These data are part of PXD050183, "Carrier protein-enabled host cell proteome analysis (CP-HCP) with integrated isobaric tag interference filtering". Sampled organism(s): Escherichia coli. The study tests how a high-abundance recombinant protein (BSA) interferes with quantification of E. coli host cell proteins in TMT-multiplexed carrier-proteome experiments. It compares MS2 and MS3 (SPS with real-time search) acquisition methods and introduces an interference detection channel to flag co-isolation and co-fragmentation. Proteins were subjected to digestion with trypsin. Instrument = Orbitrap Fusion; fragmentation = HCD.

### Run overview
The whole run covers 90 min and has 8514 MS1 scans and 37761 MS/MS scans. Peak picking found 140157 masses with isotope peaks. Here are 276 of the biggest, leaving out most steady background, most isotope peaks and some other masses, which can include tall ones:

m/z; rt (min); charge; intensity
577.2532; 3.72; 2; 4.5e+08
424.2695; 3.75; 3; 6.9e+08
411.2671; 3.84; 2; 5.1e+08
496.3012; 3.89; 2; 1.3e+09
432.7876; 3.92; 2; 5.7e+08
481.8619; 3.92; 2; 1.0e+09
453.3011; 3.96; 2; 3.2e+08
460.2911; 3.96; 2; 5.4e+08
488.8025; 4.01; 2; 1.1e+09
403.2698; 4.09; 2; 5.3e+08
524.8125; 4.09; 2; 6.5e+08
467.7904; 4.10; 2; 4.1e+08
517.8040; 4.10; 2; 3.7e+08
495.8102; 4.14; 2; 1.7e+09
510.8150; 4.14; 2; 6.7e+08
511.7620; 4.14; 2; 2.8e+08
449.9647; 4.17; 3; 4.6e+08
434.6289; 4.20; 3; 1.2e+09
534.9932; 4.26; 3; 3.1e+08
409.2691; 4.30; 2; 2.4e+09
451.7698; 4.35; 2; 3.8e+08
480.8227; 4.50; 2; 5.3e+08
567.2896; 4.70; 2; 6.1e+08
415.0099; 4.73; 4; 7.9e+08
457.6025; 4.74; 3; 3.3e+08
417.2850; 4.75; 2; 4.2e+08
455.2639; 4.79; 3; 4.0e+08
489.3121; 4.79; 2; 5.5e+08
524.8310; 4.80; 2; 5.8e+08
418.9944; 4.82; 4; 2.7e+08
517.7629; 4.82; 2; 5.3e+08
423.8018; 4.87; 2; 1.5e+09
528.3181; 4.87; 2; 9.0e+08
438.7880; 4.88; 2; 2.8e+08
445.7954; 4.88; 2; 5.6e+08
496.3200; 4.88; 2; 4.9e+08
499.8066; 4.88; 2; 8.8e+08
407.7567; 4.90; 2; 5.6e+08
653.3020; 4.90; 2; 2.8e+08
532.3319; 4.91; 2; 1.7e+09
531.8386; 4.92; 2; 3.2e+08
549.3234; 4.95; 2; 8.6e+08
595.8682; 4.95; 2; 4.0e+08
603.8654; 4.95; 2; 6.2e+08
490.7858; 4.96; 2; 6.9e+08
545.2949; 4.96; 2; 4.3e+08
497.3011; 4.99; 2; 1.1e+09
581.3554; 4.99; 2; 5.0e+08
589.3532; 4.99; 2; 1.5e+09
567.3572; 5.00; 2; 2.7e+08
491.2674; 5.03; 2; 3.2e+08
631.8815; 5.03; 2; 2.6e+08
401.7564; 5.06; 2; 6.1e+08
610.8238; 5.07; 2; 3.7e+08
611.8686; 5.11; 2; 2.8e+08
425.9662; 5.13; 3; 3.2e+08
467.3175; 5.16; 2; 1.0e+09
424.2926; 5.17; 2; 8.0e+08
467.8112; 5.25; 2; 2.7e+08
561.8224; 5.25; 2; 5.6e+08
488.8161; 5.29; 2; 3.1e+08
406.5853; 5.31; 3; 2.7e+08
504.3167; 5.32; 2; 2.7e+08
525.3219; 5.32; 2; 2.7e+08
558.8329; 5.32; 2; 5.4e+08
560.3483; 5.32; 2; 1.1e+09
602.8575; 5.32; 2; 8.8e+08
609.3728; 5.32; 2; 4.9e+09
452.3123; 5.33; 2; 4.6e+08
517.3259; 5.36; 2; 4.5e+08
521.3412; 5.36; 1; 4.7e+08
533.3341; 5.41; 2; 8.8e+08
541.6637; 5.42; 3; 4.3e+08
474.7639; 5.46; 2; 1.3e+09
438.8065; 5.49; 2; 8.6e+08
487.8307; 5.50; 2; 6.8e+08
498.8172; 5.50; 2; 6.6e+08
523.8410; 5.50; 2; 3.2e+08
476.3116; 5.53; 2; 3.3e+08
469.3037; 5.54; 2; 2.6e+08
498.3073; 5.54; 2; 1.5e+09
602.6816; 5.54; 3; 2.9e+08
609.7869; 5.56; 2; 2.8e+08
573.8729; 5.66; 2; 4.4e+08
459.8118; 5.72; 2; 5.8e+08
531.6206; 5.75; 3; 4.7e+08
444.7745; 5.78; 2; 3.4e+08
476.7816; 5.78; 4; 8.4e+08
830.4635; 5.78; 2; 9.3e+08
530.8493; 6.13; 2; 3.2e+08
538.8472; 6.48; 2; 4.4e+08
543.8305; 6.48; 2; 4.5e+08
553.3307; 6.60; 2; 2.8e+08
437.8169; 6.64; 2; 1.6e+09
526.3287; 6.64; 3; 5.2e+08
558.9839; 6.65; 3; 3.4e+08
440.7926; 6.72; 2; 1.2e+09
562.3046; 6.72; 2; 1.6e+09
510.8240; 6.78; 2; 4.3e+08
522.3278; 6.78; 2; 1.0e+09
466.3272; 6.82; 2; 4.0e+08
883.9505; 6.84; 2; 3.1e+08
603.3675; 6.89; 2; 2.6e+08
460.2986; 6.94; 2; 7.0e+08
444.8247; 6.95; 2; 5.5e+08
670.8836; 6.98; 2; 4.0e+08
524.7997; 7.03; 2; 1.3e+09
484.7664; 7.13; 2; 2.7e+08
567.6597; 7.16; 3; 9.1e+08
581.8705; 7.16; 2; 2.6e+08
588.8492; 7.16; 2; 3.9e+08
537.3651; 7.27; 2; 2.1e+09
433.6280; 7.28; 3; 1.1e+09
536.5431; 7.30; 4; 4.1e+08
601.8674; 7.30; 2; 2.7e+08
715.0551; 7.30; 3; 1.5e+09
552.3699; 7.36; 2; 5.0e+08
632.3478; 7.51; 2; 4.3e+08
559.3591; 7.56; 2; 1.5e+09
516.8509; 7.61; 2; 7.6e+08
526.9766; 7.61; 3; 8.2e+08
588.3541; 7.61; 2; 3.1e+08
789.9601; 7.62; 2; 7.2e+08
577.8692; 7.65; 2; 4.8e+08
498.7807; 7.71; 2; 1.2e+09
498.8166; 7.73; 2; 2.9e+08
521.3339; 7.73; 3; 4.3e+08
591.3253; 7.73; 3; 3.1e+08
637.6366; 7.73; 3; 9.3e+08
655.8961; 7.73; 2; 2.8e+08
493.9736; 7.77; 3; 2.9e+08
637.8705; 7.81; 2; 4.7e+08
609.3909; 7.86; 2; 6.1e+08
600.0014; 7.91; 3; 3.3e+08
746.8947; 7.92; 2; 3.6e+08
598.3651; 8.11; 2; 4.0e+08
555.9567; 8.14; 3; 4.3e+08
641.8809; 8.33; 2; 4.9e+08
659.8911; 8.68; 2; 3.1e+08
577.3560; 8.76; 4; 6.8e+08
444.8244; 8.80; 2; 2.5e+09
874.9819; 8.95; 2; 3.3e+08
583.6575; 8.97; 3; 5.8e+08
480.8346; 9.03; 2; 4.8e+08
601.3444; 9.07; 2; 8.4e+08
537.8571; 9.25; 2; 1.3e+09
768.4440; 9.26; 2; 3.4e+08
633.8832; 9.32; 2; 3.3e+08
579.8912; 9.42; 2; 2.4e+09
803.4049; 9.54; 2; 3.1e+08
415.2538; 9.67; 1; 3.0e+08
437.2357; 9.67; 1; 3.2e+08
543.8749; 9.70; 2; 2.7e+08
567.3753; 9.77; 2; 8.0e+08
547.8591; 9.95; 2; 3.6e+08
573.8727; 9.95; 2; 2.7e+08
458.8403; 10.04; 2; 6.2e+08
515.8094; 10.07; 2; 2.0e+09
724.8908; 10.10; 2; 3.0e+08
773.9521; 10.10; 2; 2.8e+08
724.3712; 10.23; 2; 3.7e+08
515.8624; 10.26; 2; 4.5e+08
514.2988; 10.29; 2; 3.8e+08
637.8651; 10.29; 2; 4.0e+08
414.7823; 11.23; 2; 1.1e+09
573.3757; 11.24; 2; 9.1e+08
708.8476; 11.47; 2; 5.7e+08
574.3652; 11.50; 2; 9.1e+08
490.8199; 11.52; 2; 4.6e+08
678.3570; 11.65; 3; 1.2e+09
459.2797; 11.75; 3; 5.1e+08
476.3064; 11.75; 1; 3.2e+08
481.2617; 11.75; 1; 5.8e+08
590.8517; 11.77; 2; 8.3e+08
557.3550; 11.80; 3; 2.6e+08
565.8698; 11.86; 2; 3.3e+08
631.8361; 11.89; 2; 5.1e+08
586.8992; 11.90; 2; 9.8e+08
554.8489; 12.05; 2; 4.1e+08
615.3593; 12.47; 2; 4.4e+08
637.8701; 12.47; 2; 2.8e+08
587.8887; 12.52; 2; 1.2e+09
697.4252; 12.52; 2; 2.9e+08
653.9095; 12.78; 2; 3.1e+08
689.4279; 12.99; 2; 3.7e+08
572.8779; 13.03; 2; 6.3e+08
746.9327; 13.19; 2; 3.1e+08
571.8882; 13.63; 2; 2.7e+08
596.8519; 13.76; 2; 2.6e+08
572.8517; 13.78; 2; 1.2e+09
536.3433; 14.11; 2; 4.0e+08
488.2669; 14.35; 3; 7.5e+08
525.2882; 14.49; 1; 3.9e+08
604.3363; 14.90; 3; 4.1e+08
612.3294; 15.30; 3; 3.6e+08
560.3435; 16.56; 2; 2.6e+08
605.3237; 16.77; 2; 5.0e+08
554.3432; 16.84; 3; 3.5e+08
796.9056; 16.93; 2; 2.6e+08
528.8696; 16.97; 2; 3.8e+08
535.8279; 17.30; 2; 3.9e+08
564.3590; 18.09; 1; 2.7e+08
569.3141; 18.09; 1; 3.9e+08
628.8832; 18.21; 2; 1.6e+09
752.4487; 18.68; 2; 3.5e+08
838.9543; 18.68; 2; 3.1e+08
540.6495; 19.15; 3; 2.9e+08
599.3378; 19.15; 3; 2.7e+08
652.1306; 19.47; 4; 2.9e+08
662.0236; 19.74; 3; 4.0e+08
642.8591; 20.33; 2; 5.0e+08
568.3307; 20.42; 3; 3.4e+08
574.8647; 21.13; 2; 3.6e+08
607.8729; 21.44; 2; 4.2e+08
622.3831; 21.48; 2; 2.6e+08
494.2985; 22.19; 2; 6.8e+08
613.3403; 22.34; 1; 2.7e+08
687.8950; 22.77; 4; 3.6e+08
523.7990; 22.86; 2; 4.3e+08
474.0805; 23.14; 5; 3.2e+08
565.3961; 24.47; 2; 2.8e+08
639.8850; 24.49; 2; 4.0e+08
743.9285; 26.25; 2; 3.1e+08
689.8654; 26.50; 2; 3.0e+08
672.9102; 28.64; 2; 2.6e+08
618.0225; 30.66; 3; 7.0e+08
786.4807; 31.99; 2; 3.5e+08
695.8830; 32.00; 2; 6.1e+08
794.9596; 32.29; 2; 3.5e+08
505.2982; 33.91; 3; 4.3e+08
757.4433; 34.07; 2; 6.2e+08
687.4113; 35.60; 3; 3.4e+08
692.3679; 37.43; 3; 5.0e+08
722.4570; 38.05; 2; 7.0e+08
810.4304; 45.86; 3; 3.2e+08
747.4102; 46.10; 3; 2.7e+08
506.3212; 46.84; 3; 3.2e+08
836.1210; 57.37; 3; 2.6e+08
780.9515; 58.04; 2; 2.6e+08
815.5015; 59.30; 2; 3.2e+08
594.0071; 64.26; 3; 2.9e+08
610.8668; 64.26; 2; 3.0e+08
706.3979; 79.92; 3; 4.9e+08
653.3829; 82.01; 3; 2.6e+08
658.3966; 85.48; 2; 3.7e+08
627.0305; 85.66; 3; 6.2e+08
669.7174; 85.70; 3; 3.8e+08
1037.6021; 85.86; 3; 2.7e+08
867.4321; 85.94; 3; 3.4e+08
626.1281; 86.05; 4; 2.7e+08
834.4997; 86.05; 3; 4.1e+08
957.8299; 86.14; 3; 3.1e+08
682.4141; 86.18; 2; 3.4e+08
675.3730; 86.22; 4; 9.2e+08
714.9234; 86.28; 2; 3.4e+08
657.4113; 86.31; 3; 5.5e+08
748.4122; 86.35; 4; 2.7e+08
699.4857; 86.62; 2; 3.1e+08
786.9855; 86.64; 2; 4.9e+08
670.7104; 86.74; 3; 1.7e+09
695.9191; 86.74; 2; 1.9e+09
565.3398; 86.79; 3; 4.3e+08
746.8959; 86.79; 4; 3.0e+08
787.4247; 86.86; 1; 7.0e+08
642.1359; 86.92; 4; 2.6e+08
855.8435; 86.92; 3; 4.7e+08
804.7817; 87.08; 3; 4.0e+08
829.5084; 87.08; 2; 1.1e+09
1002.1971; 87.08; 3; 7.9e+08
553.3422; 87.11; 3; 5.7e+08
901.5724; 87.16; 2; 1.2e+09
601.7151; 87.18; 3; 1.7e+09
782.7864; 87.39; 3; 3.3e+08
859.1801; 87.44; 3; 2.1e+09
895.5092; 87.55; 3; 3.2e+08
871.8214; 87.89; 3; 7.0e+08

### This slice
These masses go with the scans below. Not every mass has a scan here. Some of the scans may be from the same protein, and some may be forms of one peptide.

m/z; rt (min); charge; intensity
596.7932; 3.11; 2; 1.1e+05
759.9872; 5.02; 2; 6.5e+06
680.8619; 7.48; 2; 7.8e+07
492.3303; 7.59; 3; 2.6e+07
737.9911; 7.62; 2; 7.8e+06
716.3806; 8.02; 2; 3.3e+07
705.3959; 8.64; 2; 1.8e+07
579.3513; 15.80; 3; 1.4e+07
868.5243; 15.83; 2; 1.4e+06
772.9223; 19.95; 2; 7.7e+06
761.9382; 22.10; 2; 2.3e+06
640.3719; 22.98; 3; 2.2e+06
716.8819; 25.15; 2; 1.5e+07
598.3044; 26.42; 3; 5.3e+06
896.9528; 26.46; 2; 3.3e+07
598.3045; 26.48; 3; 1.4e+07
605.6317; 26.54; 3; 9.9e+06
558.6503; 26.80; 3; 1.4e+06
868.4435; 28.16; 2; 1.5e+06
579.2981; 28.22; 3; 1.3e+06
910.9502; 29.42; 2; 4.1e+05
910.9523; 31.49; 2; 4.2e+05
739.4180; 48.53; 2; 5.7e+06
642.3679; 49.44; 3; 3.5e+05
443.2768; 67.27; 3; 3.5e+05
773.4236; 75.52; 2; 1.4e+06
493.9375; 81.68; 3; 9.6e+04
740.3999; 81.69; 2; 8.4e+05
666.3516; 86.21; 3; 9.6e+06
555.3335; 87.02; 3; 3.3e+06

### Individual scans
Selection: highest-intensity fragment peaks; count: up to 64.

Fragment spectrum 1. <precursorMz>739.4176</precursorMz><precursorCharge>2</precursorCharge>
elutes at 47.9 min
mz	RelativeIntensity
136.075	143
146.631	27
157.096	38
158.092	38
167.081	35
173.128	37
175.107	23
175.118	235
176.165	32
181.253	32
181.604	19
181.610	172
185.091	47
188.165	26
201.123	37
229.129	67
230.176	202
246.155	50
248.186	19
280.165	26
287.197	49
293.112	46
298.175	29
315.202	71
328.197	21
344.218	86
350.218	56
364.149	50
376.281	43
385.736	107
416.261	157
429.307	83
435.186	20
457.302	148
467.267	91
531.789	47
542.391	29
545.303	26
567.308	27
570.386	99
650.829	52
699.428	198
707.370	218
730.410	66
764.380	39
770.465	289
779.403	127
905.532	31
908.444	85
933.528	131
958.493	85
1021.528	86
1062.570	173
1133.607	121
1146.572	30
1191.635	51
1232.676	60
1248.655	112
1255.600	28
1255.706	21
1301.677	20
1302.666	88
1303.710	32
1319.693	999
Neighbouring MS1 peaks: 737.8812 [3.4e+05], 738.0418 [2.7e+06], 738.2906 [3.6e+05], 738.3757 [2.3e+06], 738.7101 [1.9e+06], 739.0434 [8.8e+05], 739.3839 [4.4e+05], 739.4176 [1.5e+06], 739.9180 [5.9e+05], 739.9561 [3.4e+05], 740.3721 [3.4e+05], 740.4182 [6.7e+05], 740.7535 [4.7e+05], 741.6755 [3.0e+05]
Peptide candidates: {"[+229.1629]-GGLIEAYEAVAR": "99%"}
From: Phosphoribosylaminoimidazole-succinocarboxamide synthase (purC, P0A7D9)
Peaks accounted for:
136.075 Imm-Y
158.092 y1-NH3
175.118 y1
229.129 y2-NH3
246.155 y2
287.197 b1
293.112 internal YE
328.197 y3-NH3
344.218 b2
364.149 internal EAY
416.261 y4
429.307 a3
435.186 internal AYEA
457.302 b3
542.391 a4
545.303 y5
570.386 b4
699.428 b5
730.410 prec-H2O++
770.465 b6
779.403 y7
905.532 a7
908.444 y8
933.528 b7
1021.528 y9
1062.570 b8
1133.607 b9
1191.635 y11
1232.676 b10
1303.710 b11

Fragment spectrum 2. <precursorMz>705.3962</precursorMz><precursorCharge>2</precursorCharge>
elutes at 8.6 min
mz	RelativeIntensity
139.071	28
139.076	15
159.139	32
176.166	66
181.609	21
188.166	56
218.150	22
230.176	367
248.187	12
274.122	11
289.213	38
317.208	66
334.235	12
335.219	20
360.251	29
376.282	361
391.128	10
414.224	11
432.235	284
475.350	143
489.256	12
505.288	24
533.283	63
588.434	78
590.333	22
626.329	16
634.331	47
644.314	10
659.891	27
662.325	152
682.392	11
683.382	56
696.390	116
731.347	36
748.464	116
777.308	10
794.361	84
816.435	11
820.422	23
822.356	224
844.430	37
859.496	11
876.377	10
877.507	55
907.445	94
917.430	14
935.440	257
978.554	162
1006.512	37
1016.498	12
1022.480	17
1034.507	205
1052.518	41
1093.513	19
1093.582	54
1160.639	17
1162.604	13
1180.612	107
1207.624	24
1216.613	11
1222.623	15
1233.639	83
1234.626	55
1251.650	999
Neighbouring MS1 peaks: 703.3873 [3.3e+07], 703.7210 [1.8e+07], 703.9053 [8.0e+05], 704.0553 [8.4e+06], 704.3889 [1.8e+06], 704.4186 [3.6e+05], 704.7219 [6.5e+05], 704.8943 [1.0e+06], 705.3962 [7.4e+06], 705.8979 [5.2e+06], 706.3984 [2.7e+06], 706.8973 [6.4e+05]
Peptide candidates: {"[+229.1629]-SDTEC[+57.0215]LVK[+229.1629]": "99%"}
From: Phosphoribosylaminoimidazole-succinocarboxamide synthase (purC, P0A7D9)
Peaks accounted for:
274.122 internal C[+57.0215]L
289.213 a1
317.208 b1
376.282 y1
414.224 b2-H2O
432.235 b2
475.350 y2
505.288 a3
533.283 b3
588.434 y3
634.331 a4
644.314 b4-H2O
662.325 b4
696.390 prec-H2O++
748.464 y4
794.361 a5
822.356 b5
859.496 y5-H2O
877.507 y5
907.445 a6
917.430 b6-H2O
935.440 b6
978.554 y6
1006.512 a7
1016.498 b7-H2O
1034.507 b7
1093.582 y7

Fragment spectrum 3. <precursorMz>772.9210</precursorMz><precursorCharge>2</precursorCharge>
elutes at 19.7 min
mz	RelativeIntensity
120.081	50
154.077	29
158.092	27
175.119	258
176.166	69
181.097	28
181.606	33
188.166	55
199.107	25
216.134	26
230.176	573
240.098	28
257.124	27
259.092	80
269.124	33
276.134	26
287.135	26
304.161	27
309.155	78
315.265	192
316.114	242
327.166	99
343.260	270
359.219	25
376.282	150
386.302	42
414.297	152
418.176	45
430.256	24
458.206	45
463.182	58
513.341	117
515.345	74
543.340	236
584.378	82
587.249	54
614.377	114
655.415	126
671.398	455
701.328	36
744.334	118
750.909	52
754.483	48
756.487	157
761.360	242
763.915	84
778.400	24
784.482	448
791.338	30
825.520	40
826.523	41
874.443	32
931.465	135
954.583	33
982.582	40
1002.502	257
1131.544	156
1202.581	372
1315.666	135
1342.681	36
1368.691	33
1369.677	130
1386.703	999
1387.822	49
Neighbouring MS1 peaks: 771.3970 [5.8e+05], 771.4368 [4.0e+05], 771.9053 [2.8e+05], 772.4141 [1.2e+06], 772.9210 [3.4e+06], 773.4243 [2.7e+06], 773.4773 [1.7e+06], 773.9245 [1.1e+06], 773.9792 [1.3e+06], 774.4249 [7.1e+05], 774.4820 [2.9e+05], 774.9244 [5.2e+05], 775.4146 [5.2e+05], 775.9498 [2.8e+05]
Peptide candidates: {"[+229.1629]-LAEAGIPTQMER": "99%"}
From: Phosphoribosylaminoimidazole-succinocarboxamide synthase (purC, P0A7D9)
Peaks accounted for:
158.092 y1-NH3
175.119 y1
181.097 internal PT-H2O
199.107 internal PT
287.135 y2-NH3
304.161 y2
309.155 internal PTQ-H2O
327.166 internal PTQ
418.176 y3-NH3
458.206 internal PTQM
543.340 b3
587.249 internal PTQME
614.377 b4
671.398 b5
744.334 y6-NH3
761.360 y6
763.915 prec-H2O++
784.482 b6
874.443 y7
931.465 y8
954.583 a8
982.582 b8
1002.502 y9
1131.544 y10
1202.581 y11

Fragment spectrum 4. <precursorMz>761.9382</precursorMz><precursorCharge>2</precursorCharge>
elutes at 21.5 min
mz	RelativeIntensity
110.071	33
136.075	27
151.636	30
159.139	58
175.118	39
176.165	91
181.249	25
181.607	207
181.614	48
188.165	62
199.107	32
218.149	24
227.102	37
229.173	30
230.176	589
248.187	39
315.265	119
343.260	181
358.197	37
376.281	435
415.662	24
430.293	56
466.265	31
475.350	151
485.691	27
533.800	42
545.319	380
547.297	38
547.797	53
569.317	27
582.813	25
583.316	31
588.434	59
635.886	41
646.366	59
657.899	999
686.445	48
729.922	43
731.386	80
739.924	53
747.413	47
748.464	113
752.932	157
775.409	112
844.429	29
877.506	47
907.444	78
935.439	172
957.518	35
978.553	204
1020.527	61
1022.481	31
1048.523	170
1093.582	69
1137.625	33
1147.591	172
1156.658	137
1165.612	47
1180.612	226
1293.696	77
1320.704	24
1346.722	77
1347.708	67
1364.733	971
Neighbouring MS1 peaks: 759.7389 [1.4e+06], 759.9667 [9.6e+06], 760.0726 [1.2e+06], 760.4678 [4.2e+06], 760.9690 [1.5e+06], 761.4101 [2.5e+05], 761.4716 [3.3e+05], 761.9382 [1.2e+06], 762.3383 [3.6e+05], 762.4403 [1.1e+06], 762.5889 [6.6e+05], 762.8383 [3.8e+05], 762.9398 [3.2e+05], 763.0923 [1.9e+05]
Against scan 2, the neutral mass is about 113.08 Da heavier. Shared peaks include that scan's y1, y2, y3, y4, y5, y6 and y7. Shifted by that mass: that scan's b1 to 430.293 (b2 here), b2 to 545.319 (b3 here), b3 to 646.366 (b4 here), b4 to 775.409 (b5 here), b5 to 935.439 (b6 here).
Peptide candidates: {"[+229.1629]-LSDTEC[+57.0215]LVK[+229.1629]": "99%"}
From: Phosphoribosylaminoimidazole-succinocarboxamide synthase (purC, P0A7D9)
Peaks accounted for:
315.265 a1
343.260 b1
376.281 y1
430.293 b2
475.350 y2
545.319 b3
547.297 y7++
588.434 y3
646.366 b4
747.413 a5
748.464 y4
752.932 prec-H2O++
775.409 b5
877.506 y5
907.444 a6
935.439 b6
978.553 y6
1020.527 a7
1048.523 b7
1093.582 y7
1147.591 b8
1180.612 y8

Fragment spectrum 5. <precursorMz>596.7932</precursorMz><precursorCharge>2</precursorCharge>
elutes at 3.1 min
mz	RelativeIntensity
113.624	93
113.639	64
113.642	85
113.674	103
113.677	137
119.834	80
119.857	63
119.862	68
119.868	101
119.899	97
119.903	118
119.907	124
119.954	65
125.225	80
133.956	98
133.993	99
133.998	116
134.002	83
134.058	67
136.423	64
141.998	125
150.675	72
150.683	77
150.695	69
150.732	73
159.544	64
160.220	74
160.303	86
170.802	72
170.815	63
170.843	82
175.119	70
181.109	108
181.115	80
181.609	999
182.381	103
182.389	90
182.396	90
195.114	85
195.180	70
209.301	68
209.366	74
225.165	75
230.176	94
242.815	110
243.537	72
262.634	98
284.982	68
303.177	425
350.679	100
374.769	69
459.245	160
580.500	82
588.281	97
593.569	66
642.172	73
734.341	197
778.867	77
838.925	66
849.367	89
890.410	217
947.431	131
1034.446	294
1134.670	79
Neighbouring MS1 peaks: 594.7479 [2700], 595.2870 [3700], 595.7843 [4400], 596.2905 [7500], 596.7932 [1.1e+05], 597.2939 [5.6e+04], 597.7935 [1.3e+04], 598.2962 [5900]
Peptide candidates: {"[+229.1629]-NDTSAGDGAR": "95%"}
From: Phosphoribosylaminoimidazole-succinocarboxamide synthase (purC, P0A7D9)
Peaks accounted for:
175.119 y1
303.177 y3
459.245 b2
588.281 prec-NH3++
734.341 y8
849.367 y9
890.410 b7
947.431 b8

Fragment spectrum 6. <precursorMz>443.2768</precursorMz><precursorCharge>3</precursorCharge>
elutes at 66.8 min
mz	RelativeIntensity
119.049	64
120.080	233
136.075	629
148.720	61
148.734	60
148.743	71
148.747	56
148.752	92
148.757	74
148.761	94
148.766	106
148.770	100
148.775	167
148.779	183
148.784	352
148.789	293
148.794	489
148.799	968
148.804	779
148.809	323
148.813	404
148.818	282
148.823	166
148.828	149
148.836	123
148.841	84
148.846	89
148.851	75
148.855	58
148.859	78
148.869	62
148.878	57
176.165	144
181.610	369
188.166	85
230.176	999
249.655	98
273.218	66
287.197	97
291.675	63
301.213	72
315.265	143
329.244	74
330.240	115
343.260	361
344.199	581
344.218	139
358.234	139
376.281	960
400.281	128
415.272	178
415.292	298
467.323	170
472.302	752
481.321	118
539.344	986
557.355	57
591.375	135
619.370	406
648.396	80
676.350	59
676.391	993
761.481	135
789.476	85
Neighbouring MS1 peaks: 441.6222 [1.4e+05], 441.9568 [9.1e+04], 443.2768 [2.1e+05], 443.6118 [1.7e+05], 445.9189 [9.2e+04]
Peptide candidates: {"[+229.1629]-LEFGLYK[+229.1629]": "98%"}
From: Phosphoribosylaminoimidazole-succinocarboxamide synthase (purC, P0A7D9)
Peaks accounted for:
120.080 Imm-F
136.075 Imm-Y
315.265 a1
343.260 b1
376.281 y1
472.302 b2
539.344 y2
591.375 a3
619.370 b3
648.396 a4
676.391 b4
761.481 a5
789.476 b5

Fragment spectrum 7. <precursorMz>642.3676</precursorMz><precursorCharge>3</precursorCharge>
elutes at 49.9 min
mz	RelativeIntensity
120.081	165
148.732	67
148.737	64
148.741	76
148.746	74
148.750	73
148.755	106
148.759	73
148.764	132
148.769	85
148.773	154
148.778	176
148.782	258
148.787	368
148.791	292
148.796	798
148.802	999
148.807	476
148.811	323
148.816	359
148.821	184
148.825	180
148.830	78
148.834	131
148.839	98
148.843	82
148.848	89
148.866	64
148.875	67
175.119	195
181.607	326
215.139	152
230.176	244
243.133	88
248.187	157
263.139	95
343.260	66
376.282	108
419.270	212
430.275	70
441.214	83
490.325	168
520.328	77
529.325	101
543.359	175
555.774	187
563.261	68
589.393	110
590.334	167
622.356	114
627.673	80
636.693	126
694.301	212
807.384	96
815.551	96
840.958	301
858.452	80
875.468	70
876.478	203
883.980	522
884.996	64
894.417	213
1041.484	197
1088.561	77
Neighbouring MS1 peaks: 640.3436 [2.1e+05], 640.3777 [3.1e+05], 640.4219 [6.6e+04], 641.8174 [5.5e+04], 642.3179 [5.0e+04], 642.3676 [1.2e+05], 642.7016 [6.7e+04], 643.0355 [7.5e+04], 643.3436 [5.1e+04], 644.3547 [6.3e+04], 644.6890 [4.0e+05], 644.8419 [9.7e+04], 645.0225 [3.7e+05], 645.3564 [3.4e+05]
Peptide candidates: none found

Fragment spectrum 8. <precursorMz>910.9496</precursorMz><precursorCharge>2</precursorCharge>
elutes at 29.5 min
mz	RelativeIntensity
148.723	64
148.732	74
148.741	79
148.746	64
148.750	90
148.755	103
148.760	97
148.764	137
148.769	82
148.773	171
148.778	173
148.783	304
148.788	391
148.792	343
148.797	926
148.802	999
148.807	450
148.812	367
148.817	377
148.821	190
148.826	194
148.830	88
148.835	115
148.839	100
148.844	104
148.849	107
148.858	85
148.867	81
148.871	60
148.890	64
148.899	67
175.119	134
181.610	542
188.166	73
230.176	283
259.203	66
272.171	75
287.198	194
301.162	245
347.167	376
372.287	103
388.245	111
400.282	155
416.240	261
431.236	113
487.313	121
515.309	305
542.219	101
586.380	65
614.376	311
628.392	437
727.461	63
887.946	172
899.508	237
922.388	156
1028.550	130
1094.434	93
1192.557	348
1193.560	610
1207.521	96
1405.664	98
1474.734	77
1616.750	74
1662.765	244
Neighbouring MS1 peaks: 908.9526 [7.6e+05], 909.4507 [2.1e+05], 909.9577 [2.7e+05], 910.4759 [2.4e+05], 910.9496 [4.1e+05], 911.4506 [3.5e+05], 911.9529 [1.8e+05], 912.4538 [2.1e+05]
Peptide candidates: {"[+229.1629]-GEVVLGDEFSPDGS[+27.9949]R": "90%"}
From: Phosphoribosylaminoimidazole-succinocarboxamide synthase (purC, P0A7D9)
Peaks accounted for:
175.119 y1
347.167 y3
388.245 a2
416.240 b2
487.313 a3
515.309 b3
542.219 y5-NH3
586.380 a4
614.376 b4
727.461 b5
899.508 b7
922.388 y8
1028.550 b8
1094.434 y10
1207.521 y11
1405.664 y13
1474.734 b12

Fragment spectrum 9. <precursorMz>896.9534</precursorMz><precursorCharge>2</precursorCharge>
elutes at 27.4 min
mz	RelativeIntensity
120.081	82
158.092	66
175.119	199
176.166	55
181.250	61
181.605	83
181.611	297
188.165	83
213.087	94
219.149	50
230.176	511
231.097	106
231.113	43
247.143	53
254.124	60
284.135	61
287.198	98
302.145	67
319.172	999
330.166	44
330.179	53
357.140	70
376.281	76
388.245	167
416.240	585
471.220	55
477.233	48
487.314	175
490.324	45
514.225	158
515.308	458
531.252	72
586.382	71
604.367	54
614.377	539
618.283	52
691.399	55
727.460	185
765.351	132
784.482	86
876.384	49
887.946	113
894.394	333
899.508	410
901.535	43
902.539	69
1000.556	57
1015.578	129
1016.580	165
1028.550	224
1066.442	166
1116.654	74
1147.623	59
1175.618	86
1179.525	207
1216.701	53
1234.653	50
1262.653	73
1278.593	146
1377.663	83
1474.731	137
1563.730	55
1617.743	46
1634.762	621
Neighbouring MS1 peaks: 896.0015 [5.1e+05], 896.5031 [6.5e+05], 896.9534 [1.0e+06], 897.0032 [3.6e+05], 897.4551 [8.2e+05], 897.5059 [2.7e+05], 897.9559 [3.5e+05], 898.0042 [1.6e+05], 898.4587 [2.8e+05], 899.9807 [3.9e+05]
Relative to scan 8, this peptide measures about 27.99 Da lighter. Shared peaks include that scan's b2, b3, b4, b5, b7, b8, b12 and y1. Shifted by that mass: that scan's y3 to 319.172, y8 to 894.394, y10 to 1066.442, y11 to 1179.525, y13 to 1377.663.
Peptide candidates: {"[+229.1629]-GEVVLGDEFSPDGSR": "99%"}
From: Phosphoribosylaminoimidazole-succinocarboxamide synthase (purC, P0A7D9)
Peaks accounted for:
120.081 Imm-F
158.092 y1-NH3
175.119 y1
213.087 internal PD
302.145 y3-NH3
319.172 y3
357.140 internal SPDG
388.245 a2
416.240 b2
487.314 a3
514.225 y5-NH3
515.308 b3
531.252 y5
614.377 b4
618.283 y6
727.460 b5
765.351 y7
784.482 b6
876.384 y8-H2O
887.946 prec-H2O++
894.394 y8
899.508 b7
1000.556 a8
1028.550 b8
1066.442 y10
1147.623 a9
1175.618 b9
1179.525 y11
1234.653 a10
1262.653 b10
1278.593 y12
1377.663 y13
1474.731 b12

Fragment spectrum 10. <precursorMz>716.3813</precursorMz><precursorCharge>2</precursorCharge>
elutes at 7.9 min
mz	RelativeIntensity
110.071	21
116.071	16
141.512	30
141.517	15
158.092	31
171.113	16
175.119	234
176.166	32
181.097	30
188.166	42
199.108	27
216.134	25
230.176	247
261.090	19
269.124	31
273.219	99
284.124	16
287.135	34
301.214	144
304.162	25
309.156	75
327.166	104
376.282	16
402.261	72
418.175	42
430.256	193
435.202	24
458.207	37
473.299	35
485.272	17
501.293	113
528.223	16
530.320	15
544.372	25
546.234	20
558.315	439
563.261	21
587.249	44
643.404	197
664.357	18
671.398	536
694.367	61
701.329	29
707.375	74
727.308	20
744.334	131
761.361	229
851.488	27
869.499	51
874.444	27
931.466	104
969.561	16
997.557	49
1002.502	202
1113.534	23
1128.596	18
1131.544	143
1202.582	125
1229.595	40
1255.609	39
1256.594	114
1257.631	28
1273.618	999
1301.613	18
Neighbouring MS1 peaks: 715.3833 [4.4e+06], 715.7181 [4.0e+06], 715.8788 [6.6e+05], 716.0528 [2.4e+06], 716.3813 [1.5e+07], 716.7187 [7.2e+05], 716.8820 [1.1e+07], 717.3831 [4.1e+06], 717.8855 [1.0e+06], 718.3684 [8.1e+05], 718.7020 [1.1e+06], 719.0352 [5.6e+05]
Relative to scan 3, the neutral mass is about 113.08 Da lighter. The peaks in common include that scan's y1, y2, y6, y7, y8, y9 and y10. Shifted by that mass: scan 3's b4 to 501.293 (b3 here), b5 to 558.315 (b4 here), b6 to 671.398 (b5 here), b8 to 869.499 (b7 here).
Peptide candidates: {"[+229.1629]-AEAGIPTQMER": "99%"}
From: Phosphoribosylaminoimidazole-succinocarboxamide synthase (purC, P0A7D9)
Peaks accounted for:
158.092 y1-NH3
171.113 internal GI
175.119 y1
181.097 internal PT-H2O
199.108 internal PT
261.090 internal ME
287.135 y2-NH3
304.162 y2
309.156 internal PTQ-H2O
327.166 internal PTQ
418.175 y3-NH3
435.202 y3
458.207 internal PTQM
473.299 a3
501.293 b3
546.234 y4-NH3
558.315 b4
563.261 y4
587.249 internal PTQME
671.398 b5
707.375 prec-H2O++
744.334 y6-NH3
761.361 y6
851.488 b7-H2O
869.499 b7
874.444 y7
931.466 y8
969.561 a8
997.557 b8
1002.502 y9
1113.534 y10-H2O
1128.596 b9
1131.544 y10
1257.631 b10

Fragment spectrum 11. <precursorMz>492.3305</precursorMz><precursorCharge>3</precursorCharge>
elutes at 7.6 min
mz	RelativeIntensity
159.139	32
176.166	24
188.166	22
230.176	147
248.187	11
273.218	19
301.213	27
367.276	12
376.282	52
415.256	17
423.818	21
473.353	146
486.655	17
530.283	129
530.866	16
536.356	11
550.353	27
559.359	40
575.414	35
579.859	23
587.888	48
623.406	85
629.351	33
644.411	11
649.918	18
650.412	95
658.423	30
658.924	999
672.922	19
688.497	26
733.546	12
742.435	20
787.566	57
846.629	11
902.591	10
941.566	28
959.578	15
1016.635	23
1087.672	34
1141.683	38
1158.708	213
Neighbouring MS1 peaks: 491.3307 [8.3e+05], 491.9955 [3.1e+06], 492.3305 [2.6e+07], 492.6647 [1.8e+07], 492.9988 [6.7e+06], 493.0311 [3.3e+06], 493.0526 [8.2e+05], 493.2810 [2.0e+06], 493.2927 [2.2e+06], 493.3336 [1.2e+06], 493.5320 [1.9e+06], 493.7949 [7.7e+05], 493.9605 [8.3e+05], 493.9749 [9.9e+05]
Peptide candidates: {"[+229.1629]-ANDVLK[+229.1629]K[+229.1629]": "99%"}
From: Phosphoribosylaminoimidazole-succinocarboxamide synthase (purC, P0A7D9)
Peaks accounted for:
273.218 a1
301.213 b1
367.276 y2++
376.282 y1
415.256 b2
423.818 y3++
473.353 y4++
486.655 prec-NH3+++
530.283 b3
530.866 y5++
550.353 b6++
587.888 y6++
629.351 b4
733.546 y2
742.435 b5
846.629 y3

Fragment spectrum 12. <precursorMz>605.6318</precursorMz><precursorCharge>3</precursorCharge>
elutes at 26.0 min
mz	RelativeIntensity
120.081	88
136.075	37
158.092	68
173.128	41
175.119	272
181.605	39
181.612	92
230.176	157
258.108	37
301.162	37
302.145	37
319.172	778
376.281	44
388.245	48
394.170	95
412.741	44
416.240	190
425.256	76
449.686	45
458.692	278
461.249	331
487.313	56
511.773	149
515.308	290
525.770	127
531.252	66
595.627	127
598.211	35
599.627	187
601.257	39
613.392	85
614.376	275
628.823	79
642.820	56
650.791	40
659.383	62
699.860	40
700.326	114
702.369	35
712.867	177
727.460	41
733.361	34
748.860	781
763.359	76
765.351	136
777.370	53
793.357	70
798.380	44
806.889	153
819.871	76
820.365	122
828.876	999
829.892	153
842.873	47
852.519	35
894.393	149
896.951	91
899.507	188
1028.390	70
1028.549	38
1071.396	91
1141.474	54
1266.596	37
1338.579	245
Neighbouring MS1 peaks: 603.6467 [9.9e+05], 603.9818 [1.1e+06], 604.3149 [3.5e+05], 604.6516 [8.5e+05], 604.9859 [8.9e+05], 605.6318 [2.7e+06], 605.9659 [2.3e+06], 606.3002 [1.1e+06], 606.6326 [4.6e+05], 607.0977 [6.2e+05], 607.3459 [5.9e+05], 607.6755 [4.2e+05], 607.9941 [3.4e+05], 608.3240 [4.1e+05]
Against scan 9, this peptide measures about 21.98 Da heavier. The peaks in common include that scan's b4, b5, b7, y1, y3, y5 and y7.
Peptide candidates: {"[+229.1629]-GEVVLGDEFSPDGSR and a sodium ion in place of a proton (+21.982 Da), position not fixed by the fragments": "90%"}
From: Phosphoribosylaminoimidazole-succinocarboxamide synthase (purC, P0A7D9)
Peaks accounted for:
120.081 Imm-F
158.092 y1-NH3
175.119 y1
301.162 y3-H2O
302.145 y3-NH3
319.172 y3
449.686 y8-H2O++
458.692 y8++
531.252 y5
599.627 prec-H2O+++
601.257 y11++
614.376 b4
650.791 y12++
700.326 y13++
727.460 b5
765.351 y7
899.507 b7
1071.396 y10-NH3

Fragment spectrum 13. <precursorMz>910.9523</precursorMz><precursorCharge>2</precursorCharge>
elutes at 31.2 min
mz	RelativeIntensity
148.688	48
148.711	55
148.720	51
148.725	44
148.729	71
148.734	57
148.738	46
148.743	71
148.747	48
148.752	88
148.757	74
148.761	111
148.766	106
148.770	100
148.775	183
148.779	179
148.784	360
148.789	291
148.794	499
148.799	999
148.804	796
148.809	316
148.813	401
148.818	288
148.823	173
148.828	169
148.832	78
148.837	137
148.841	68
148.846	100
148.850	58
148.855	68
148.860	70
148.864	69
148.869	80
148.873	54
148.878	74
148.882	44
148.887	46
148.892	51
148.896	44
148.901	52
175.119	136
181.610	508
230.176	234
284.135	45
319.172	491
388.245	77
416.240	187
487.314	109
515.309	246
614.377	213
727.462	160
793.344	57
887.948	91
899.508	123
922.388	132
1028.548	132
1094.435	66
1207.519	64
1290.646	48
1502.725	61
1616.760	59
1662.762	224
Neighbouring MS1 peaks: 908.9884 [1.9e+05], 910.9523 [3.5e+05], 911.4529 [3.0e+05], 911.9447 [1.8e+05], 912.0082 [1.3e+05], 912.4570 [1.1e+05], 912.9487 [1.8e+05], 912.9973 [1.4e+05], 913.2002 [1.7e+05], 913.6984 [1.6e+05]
The same precursor as scan 8, but 2 min later. A modification may sit on another residue here, which would move the fragments between the two sites. Recurring here: scan 8's b4, b5, b7, b8, y1, y8, y10 and y11.
Peptide candidates: {"[+229.1629]-GEVVLGDEFS[+27.9949]PDGSR": "85%"}
From: Phosphoribosylaminoimidazole-succinocarboxamide synthase (purC, P0A7D9)
Peaks accounted for:
175.119 y1
319.172 y3
388.245 a2
416.240 b2
487.314 a3
515.309 b3
614.377 b4
727.462 b5
793.344 y7
899.508 b7
922.388 y8
1028.548 b8
1094.435 y10
1207.519 y11
1290.646 b10
1502.725 b12

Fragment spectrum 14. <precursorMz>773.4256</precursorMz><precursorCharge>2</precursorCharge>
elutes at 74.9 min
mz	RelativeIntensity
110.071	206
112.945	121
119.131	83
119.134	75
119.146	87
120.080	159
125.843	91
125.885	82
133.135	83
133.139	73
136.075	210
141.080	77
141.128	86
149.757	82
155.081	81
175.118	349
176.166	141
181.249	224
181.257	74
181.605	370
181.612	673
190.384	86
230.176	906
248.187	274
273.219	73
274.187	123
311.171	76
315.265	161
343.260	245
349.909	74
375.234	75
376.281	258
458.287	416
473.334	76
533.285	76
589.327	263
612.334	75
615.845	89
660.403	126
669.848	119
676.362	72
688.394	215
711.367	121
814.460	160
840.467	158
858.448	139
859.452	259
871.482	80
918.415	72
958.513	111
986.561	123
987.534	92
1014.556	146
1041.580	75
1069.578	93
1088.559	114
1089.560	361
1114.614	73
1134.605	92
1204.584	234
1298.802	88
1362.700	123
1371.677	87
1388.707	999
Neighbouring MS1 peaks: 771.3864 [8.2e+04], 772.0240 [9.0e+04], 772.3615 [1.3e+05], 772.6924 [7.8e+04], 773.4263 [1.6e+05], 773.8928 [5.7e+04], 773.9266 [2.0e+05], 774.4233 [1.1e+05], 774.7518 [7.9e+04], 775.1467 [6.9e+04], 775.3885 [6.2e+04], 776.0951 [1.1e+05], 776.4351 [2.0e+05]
Peptide candidates: {"[+229.1629]-LDMVPVEC[+57.0215]VVR": "99%"}
From: Phosphoribosylaminoimidazole-succinocarboxamide synthase (purC, P0A7D9)
Peaks accounted for:
175.118 y1
274.187 y2
315.265 a1
343.260 b1
458.287 b2
533.285 y4
589.327 b3
688.394 b4
858.448 y7
1088.559 y9

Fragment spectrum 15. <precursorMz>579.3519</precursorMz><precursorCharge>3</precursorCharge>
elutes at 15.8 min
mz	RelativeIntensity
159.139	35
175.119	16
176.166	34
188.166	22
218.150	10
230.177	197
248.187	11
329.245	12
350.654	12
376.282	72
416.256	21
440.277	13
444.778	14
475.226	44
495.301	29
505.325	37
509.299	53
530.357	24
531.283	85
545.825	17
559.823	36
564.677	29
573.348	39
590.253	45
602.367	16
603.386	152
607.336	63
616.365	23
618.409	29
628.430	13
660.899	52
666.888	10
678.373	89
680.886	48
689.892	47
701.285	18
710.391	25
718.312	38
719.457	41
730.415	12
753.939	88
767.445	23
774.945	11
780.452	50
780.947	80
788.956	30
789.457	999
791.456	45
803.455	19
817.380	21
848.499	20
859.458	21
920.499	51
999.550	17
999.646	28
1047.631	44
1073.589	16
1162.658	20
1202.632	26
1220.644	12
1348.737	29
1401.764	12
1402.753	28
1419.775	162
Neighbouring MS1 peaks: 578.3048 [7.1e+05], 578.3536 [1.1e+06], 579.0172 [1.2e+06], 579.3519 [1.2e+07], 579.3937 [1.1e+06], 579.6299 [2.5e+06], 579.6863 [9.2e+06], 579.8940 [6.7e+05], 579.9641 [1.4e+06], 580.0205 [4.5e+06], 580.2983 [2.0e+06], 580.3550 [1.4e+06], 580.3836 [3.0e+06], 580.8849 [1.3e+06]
Peptide candidates: {"[+229.1629]-WDK[+229.1629]ETLEK[+229.1629]": "99%"}
From: Phosphoribosylaminoimidazole-succinocarboxamide synthase (purC, P0A7D9)
Peaks accounted for:
376.282 y1
416.256 b1
444.778 b3++
505.325 y2
509.299 b4++
531.283 b2
559.823 b5++
573.348 prec-H2O+++
603.386 y6++
616.365 b6++
618.409 y3
660.899 y7++
680.886 b7++
719.457 y4
848.499 y5

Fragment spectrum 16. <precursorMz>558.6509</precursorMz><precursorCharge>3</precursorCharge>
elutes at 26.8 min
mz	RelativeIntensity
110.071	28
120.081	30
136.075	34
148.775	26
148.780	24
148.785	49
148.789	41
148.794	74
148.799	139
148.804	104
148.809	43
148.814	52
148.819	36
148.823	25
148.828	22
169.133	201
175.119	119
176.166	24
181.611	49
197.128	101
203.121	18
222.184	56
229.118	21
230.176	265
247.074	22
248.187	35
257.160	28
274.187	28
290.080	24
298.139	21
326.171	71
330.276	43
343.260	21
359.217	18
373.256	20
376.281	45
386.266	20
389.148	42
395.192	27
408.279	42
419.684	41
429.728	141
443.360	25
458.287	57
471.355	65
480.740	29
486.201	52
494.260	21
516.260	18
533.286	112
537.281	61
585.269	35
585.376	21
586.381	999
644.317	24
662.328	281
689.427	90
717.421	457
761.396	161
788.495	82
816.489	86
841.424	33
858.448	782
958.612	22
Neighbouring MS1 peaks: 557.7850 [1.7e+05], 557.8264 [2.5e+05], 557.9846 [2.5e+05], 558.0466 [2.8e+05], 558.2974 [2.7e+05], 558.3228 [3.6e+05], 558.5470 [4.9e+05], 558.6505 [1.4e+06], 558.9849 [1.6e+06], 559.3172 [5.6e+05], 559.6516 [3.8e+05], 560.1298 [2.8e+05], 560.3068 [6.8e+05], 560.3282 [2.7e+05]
Against scan 14, the neutral mass is about 128.09 Da heavier. Shared peaks include that scan's y1, y2, y4 and y7. Shifted by that mass: that scan's b2 to 586.381 (b3 here), b3 to 717.421 (b4 here), b4 to 816.489 (b5 here).
Peptide candidates: {"K[+229.1629]LDMVPVEC[+57.0215]VVR": "98%"}
From: Phosphoribosylaminoimidazole-succinocarboxamide synthase (purC, P0A7D9)
Peaks accounted for:
169.133 internal VP-CO
175.119 y1
197.128 internal VP
229.118 internal LD
247.074 internal DM
257.160 y2-NH3
274.187 y2
290.080 internal EC[+57.0215]
326.171 internal PVE
373.256 y3
389.148 internal VEC[+57.0215]
429.728 y7++
486.201 internal PVEC[+57.0215]
516.260 y4-NH3
533.286 y4
585.269 internal PVEC[+57.0215]V
586.381 b3
644.317 y5-H2O
662.328 y5
717.421 b4
761.396 y6
788.495 a5
816.489 b5
841.424 y7-NH3
858.448 y7

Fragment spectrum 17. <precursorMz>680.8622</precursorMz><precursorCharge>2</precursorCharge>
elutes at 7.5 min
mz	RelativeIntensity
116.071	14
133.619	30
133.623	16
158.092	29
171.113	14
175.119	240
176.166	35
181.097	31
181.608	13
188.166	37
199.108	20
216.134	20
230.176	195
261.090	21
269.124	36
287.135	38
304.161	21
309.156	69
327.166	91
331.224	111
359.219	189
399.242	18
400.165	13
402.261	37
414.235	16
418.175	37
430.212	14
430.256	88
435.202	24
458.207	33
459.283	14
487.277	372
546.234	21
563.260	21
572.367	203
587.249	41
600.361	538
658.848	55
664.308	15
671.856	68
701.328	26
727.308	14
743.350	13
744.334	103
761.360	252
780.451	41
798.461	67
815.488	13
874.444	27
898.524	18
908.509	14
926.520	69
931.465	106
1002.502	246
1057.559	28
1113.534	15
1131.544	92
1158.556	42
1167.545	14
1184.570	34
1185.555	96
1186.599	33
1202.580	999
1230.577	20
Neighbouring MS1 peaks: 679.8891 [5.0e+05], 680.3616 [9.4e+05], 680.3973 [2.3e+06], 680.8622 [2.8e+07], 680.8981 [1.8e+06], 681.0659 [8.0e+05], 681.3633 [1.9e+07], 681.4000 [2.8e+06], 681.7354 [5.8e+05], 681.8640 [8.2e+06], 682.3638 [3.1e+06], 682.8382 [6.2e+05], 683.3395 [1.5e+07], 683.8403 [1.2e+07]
Against scan 10, this peptide measures about 71.04 Da lighter. Recurring here: that scan's y1, y2, y3, y4, y6, y7, y8 and y9. Shifted by that mass: scan 10's b5 to 600.361 (b4 here), b7 to 798.461 (b6 here), b8 to 926.520 (b7 here), b9 to 1057.559 (b8 here), b10 to 1186.599 (b9 here).
Peptide candidates: {"[+229.1629]-EAGIPTQMER": "99%"}
From: Phosphoribosylaminoimidazole-succinocarboxamide synthase (purC, P0A7D9)
Peaks accounted for:
158.092 y1-NH3
171.113 internal GI
175.119 y1
181.097 internal PT-H2O
199.108 internal PT
261.090 internal ME
287.135 y2-NH3
304.161 y2
309.156 internal PTQ-H2O
327.166 internal PTQ
418.175 y3-NH3
435.202 y3
458.207 internal PTQM
546.234 y4-NH3
563.260 y4
587.249 internal PTQME
600.361 b4
664.308 y5
671.856 prec-H2O++
743.350 y6-H2O
744.334 y6-NH3
761.360 y6
780.451 b6-H2O
798.461 b6
874.444 y7
898.524 a7
908.509 b7-H2O
926.520 b7
931.465 y8
1002.502 y9
1057.559 b8
1186.599 b9

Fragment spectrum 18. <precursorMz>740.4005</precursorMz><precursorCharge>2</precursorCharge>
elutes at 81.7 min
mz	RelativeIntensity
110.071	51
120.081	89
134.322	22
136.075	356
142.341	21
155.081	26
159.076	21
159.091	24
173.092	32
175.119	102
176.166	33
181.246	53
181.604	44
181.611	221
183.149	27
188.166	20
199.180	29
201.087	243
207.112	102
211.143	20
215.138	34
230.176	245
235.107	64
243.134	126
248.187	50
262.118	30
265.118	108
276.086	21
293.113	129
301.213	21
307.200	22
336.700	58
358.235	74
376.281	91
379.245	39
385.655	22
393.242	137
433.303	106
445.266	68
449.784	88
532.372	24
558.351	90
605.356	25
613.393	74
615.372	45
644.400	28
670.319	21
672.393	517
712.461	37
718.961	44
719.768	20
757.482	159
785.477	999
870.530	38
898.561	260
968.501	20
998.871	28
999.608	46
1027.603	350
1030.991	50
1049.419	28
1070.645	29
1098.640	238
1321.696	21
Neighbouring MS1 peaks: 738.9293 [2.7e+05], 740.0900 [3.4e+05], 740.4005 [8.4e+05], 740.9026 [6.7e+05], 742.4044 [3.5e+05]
Peptide candidates: {"[+229.1629]-QSLGGLIEAYEA": "99%"}
From: Phosphoribosylaminoimidazole-succinocarboxamide synthase (purC, P0A7D9)
Peaks accounted for:
136.075 Imm-Y
201.087 y2-H2O
207.112 internal AY-CO
235.107 internal AY
243.134 internal IE
358.235 b1
445.266 b2
558.351 b3
615.372 b4
644.400 a5
672.393 b5
757.482 a6
785.477 b6
898.561 b7
999.608 a8
1027.603 b8
1070.645 a9
1098.640 b9

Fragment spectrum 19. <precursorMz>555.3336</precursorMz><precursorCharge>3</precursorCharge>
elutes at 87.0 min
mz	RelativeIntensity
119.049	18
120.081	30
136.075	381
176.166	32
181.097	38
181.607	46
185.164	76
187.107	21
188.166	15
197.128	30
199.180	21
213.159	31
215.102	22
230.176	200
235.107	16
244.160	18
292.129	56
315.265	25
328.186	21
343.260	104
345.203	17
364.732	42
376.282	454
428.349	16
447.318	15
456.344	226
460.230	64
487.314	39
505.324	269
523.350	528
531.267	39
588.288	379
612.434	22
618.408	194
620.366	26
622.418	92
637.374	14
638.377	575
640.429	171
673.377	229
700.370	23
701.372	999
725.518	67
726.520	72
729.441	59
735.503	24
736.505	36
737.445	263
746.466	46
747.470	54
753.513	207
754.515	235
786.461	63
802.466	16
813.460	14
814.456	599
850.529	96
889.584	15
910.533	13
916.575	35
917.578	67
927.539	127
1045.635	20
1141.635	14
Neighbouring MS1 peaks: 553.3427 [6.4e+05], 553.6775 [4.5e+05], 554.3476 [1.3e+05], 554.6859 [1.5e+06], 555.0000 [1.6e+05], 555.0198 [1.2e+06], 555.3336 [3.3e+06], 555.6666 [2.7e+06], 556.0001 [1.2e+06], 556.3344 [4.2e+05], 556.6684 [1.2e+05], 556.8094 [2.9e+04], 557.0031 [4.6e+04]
Peptide candidates: {"[+229.1629]-DDAGLILVDFK[+229.1629]": "99%"}
From: Phosphoribosylaminoimidazole-succinocarboxamide synthase (purC, P0A7D9)
Peaks accounted for:
120.081 Imm-F
185.164 internal LV-CO
187.107 internal VD-CO
213.159 internal LV
215.102 internal VD
345.203 b1
376.282 y1
460.230 b2
523.350 y2
531.267 b3
588.288 b4
620.366 y3-H2O
638.377 y3
673.377 a5
701.372 b5
737.445 y4
786.461 a6
814.456 b6
850.529 y5
927.539 b7
1141.635 b9

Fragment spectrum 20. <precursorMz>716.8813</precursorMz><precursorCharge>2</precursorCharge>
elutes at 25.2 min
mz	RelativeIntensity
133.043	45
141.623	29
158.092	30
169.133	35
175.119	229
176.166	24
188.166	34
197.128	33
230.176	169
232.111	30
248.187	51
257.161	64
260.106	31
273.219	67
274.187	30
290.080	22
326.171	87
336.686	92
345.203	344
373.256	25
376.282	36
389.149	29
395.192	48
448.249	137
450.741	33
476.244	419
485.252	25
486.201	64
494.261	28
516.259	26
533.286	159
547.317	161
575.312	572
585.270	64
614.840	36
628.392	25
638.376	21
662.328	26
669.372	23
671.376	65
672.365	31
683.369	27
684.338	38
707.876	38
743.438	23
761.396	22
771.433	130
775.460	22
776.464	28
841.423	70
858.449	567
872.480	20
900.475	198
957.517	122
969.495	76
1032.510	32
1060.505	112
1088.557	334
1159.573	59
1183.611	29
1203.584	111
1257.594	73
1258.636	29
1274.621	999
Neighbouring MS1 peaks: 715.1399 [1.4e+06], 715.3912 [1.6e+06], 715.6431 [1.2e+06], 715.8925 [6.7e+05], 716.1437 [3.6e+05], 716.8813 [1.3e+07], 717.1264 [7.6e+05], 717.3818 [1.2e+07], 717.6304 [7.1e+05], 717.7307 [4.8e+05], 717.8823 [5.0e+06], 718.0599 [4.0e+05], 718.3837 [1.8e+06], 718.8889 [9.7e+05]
Compared with scan 14, this peptide measures about 113.09 Da lighter. Recurring here: scan 14's y1, y2, y4, y7 and y9. Moved by the same mass: scan 14's b4 to 575.312 (b3 here).
Peptide candidates: {"[+229.1629]-DMVPVEC[+57.0215]VVR": "99%"}
From: Phosphoribosylaminoimidazole-succinocarboxamide synthase (purC, P0A7D9)
Peaks accounted for:
133.043 Imm-C(cam)
158.092 y1-NH3
169.133 internal VP-CO
175.119 y1
197.128 internal VP
232.111 internal C[+57.0215]V-CO
257.161 y2-NH3
260.106 internal C[+57.0215]V
274.187 y2
290.080 internal EC[+57.0215]
326.171 internal PVE
373.256 y3
389.149 internal VEC[+57.0215]
486.201 internal PVEC[+57.0215]
516.259 y4-NH3
533.286 y4
547.317 a3
575.312 b3
585.270 internal PVEC[+57.0215]V
662.328 y5
672.365 b4
684.338 internal PVEC[+57.0215]VV
707.876 prec-H2O++
761.396 y6
771.433 b5
841.423 y7-NH3
858.449 y7
872.480 a6
900.475 b6
957.517 y8
1032.510 a7
1060.505 b7
1088.557 y9
1159.573 b8
1258.636 b9

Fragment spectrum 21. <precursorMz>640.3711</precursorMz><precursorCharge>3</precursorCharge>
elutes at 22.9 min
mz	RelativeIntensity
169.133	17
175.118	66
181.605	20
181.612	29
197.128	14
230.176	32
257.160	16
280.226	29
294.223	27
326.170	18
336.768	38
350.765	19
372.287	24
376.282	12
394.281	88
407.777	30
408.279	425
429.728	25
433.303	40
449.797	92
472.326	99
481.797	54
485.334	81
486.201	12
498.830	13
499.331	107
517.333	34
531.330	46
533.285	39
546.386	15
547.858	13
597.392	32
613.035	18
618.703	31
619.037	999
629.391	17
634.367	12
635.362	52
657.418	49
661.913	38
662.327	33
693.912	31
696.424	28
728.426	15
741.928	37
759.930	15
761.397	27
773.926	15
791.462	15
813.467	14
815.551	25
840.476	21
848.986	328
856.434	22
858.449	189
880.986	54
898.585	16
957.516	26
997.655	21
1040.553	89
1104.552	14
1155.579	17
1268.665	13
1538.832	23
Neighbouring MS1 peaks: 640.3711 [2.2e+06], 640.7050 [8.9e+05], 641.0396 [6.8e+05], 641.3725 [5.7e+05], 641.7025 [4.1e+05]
Compared with scan 16, the neutral mass is about 245.16 Da heavier. The peaks in common include that scan's y1, y4, y5, y6, y7 and y7++.
Peptide candidates: {"[+229.1629]-K[+229.1629]LDM[+15.9949]VPVEC[+57.0215]VVR": "99%"}
From: Phosphoribosylaminoimidazole-succinocarboxamide synthase (purC, P0A7D9)
Peaks accounted for:
175.118 y1
257.160 y2-NH3
294.223 b1++
326.170 internal PVE
350.765 b2++
408.279 b3++
429.728 y7++
481.797 b4++
486.201 internal PVEC[+57.0215]
531.330 b5++
533.285 y4
619.037 prec-CH4SO+++
629.391 b7++
634.367 prec-H2O+++
662.327 y5
693.912 b8++
761.397 y6
773.926 b9++
815.551 b3
858.449 y7
898.585 b4-CH4SO
957.516 y8
997.655 b5-CH4SO
1104.552 y9
1268.665 y11-CH4SO

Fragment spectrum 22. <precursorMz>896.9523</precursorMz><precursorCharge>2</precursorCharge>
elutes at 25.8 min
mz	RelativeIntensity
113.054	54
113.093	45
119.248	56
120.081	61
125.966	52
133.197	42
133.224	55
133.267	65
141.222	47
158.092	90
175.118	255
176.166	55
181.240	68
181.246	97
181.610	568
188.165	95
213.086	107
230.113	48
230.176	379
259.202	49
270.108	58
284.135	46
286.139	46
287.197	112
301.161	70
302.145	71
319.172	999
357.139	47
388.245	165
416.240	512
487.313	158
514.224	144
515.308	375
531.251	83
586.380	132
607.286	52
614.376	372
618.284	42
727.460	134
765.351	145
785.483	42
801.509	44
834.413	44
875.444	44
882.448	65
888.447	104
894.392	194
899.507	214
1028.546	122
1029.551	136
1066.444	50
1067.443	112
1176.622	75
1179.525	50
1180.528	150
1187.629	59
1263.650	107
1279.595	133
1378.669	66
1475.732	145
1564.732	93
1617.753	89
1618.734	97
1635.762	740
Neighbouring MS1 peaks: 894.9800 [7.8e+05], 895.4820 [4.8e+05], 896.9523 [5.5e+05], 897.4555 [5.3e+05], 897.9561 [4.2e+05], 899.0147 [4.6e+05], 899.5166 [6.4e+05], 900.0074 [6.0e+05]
Same precursor as scan 9, but 2 min earlier. Recurring here: that scan's y1, y3, y5, y6, y7, y8, y10 and y11.
Peptide candidates: {"[+229.1629]-GEVVLGDEFSPDGSR": "99%"}
From: Phosphoribosylaminoimidazole-succinocarboxamide synthase (purC, P0A7D9)
Peaks accounted for:
120.081 Imm-F
158.092 y1-NH3
175.118 y1
213.086 internal PD
270.108 internal PDG
286.139 internal LGD
287.197 b1
301.161 y3-H2O
302.145 y3-NH3
319.172 y3
357.139 internal SPDG
388.245 a2
416.240 b2
487.313 a3
514.224 y5-NH3
515.308 b3
531.251 y5
586.380 a4
614.376 b4
618.284 y6
727.460 b5
765.351 y7
888.447 prec-NH3++
894.392 y8
899.507 b7
1028.546 b8
1029.551 b8 M+1
1066.444 y10
1179.525 y11

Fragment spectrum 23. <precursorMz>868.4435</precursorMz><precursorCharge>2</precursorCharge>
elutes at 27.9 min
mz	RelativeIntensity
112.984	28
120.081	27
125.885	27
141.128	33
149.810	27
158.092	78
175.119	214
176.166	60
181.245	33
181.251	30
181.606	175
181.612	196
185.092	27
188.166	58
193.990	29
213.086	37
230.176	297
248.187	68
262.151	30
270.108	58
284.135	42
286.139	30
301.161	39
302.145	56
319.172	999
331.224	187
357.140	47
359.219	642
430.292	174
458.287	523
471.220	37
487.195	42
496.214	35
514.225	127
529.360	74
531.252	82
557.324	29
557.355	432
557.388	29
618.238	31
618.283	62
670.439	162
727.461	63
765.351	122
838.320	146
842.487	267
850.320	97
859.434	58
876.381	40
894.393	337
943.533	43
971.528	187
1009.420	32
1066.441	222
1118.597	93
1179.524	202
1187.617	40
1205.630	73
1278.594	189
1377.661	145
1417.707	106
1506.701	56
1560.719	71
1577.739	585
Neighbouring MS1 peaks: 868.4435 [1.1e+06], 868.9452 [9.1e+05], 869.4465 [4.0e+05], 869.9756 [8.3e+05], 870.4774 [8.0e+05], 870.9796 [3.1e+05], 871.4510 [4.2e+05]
Relative to scan 22, this peptide measures about 57.02 Da lighter. The peaks in common include that scan's y1, y3, y5, y6, y7, y8, y10 and y11. Moved by the same mass: that scan's b3 to 458.287 (b2 here), b4 to 557.355 (b3 here), b5 to 670.439 (b4 here), b7 to 842.487 (b6 here), b8 to 971.528 (b7 here).
Peptide candidates: {"[+229.1629]-EVVLGDEFSPDGSR": "99%"}
From: Phosphoribosylaminoimidazole-succinocarboxamide synthase (purC, P0A7D9)
Peaks accounted for:
120.081 Imm-F
158.092 y1-NH3
175.119 y1
185.092 internal SP
213.086 internal PD
262.151 y2
270.108 internal PDG
286.139 internal LGD
301.161 y3-H2O
302.145 y3-NH3
319.172 y3
357.140 internal SPDG
430.292 a2
458.287 b2
496.214 y9-H2O++
514.225 y5-NH3
529.360 a3
531.252 y5
557.355 b3
618.283 y6
670.439 b4
727.461 b5
765.351 y7
842.487 b6
859.434 prec-H2O++
876.381 y8-H2O
894.393 y8
943.533 a7
971.528 b7
1009.420 y9
1066.441 y10
1118.597 b8
1179.524 y11
1187.617 b9-H2O
1205.630 b9
1278.594 y12
1377.661 y13
1417.707 b11

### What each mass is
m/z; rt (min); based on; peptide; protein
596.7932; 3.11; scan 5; [+229.1629]-NDTSAGDGAR; purC
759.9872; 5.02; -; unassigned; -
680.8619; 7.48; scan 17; [+229.1629]-EAGIPTQMER; purC
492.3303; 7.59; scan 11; [+229.1629]-ANDVLK[+229.1629]K[+229.1629]; purC
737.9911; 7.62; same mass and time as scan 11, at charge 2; [+229.1629]-ANDVLK[+229.1629]K[+229.1629]; purC
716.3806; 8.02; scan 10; [+229.1629]-AEAGIPTQMER; purC
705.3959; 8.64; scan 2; [+229.1629]-SDTEC[+57.0215]LVK[+229.1629]; purC
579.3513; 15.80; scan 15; [+229.1629]-WDK[+229.1629]ETLEK[+229.1629]; purC
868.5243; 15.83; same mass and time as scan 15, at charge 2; [+229.1629]-WDK[+229.1629]ETLEK[+229.1629]; purC
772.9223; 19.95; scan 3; [+229.1629]-LAEAGIPTQMER; purC
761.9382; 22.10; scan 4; [+229.1629]-LSDTEC[+57.0215]LVK[+229.1629]; purC
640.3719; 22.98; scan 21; [+229.1629]-K[+229.1629]LDM[+15.9949]VPVEC[+57.0215]VVR; purC
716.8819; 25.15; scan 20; [+229.1629]-DMVPVEC[+57.0215]VVR; purC
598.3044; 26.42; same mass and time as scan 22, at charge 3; [+229.1629]-GEVVLGDEFSPDGSR; purC
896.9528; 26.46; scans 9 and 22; [+229.1629]-GEVVLGDEFSPDGSR; purC
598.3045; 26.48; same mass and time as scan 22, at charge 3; [+229.1629]-GEVVLGDEFSPDGSR; purC
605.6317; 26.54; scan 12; [+229.1629]-GEVVLGDEFSPDGSR + a sodium ion in place of a proton (+21.982 Da) (site open); purC
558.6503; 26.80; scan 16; K[+229.1629]LDMVPVEC[+57.0215]VVR; purC
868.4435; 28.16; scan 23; [+229.1629]-EVVLGDEFSPDGSR; purC
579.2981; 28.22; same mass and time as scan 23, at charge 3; [+229.1629]-EVVLGDEFSPDGSR; purC
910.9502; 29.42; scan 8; [+229.1629]-GEVVLGDEFSPDGS[+27.9949]R; purC
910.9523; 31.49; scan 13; [+229.1629]-GEVVLGDEFS[+27.9949]PDGSR; purC
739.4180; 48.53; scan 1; [+229.1629]-GGLIEAYEAVAR; purC
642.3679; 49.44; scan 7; unassigned; -
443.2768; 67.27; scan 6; [+229.1629]-LEFGLYK[+229.1629]; purC
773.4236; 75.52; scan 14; [+229.1629]-LDMVPVEC[+57.0215]VVR; purC
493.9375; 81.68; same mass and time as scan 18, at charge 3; [+229.1629]-QSLGGLIEAYEA; purC
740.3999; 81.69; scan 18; [+229.1629]-QSLGGLIEAYEA; purC
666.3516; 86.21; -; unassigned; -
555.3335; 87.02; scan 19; [+229.1629]-DDAGLILVDFK[+229.1629]; purC

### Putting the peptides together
- Scans 1, 2, 3, 4, 5, 6, 8, 9, 10, 11, 12, 13, 14, 15, 16, 17, 18, 19, 20, 21, 22 and 23: 17 peptides of Phosphoribosylaminoimidazole-succinocarboxamide synthase (purC, P0A7D9). These scans cover residues 30-39, 61-72, 74-94, 158-164, 167-199, 201-208 and 216-230 of its 237 residues.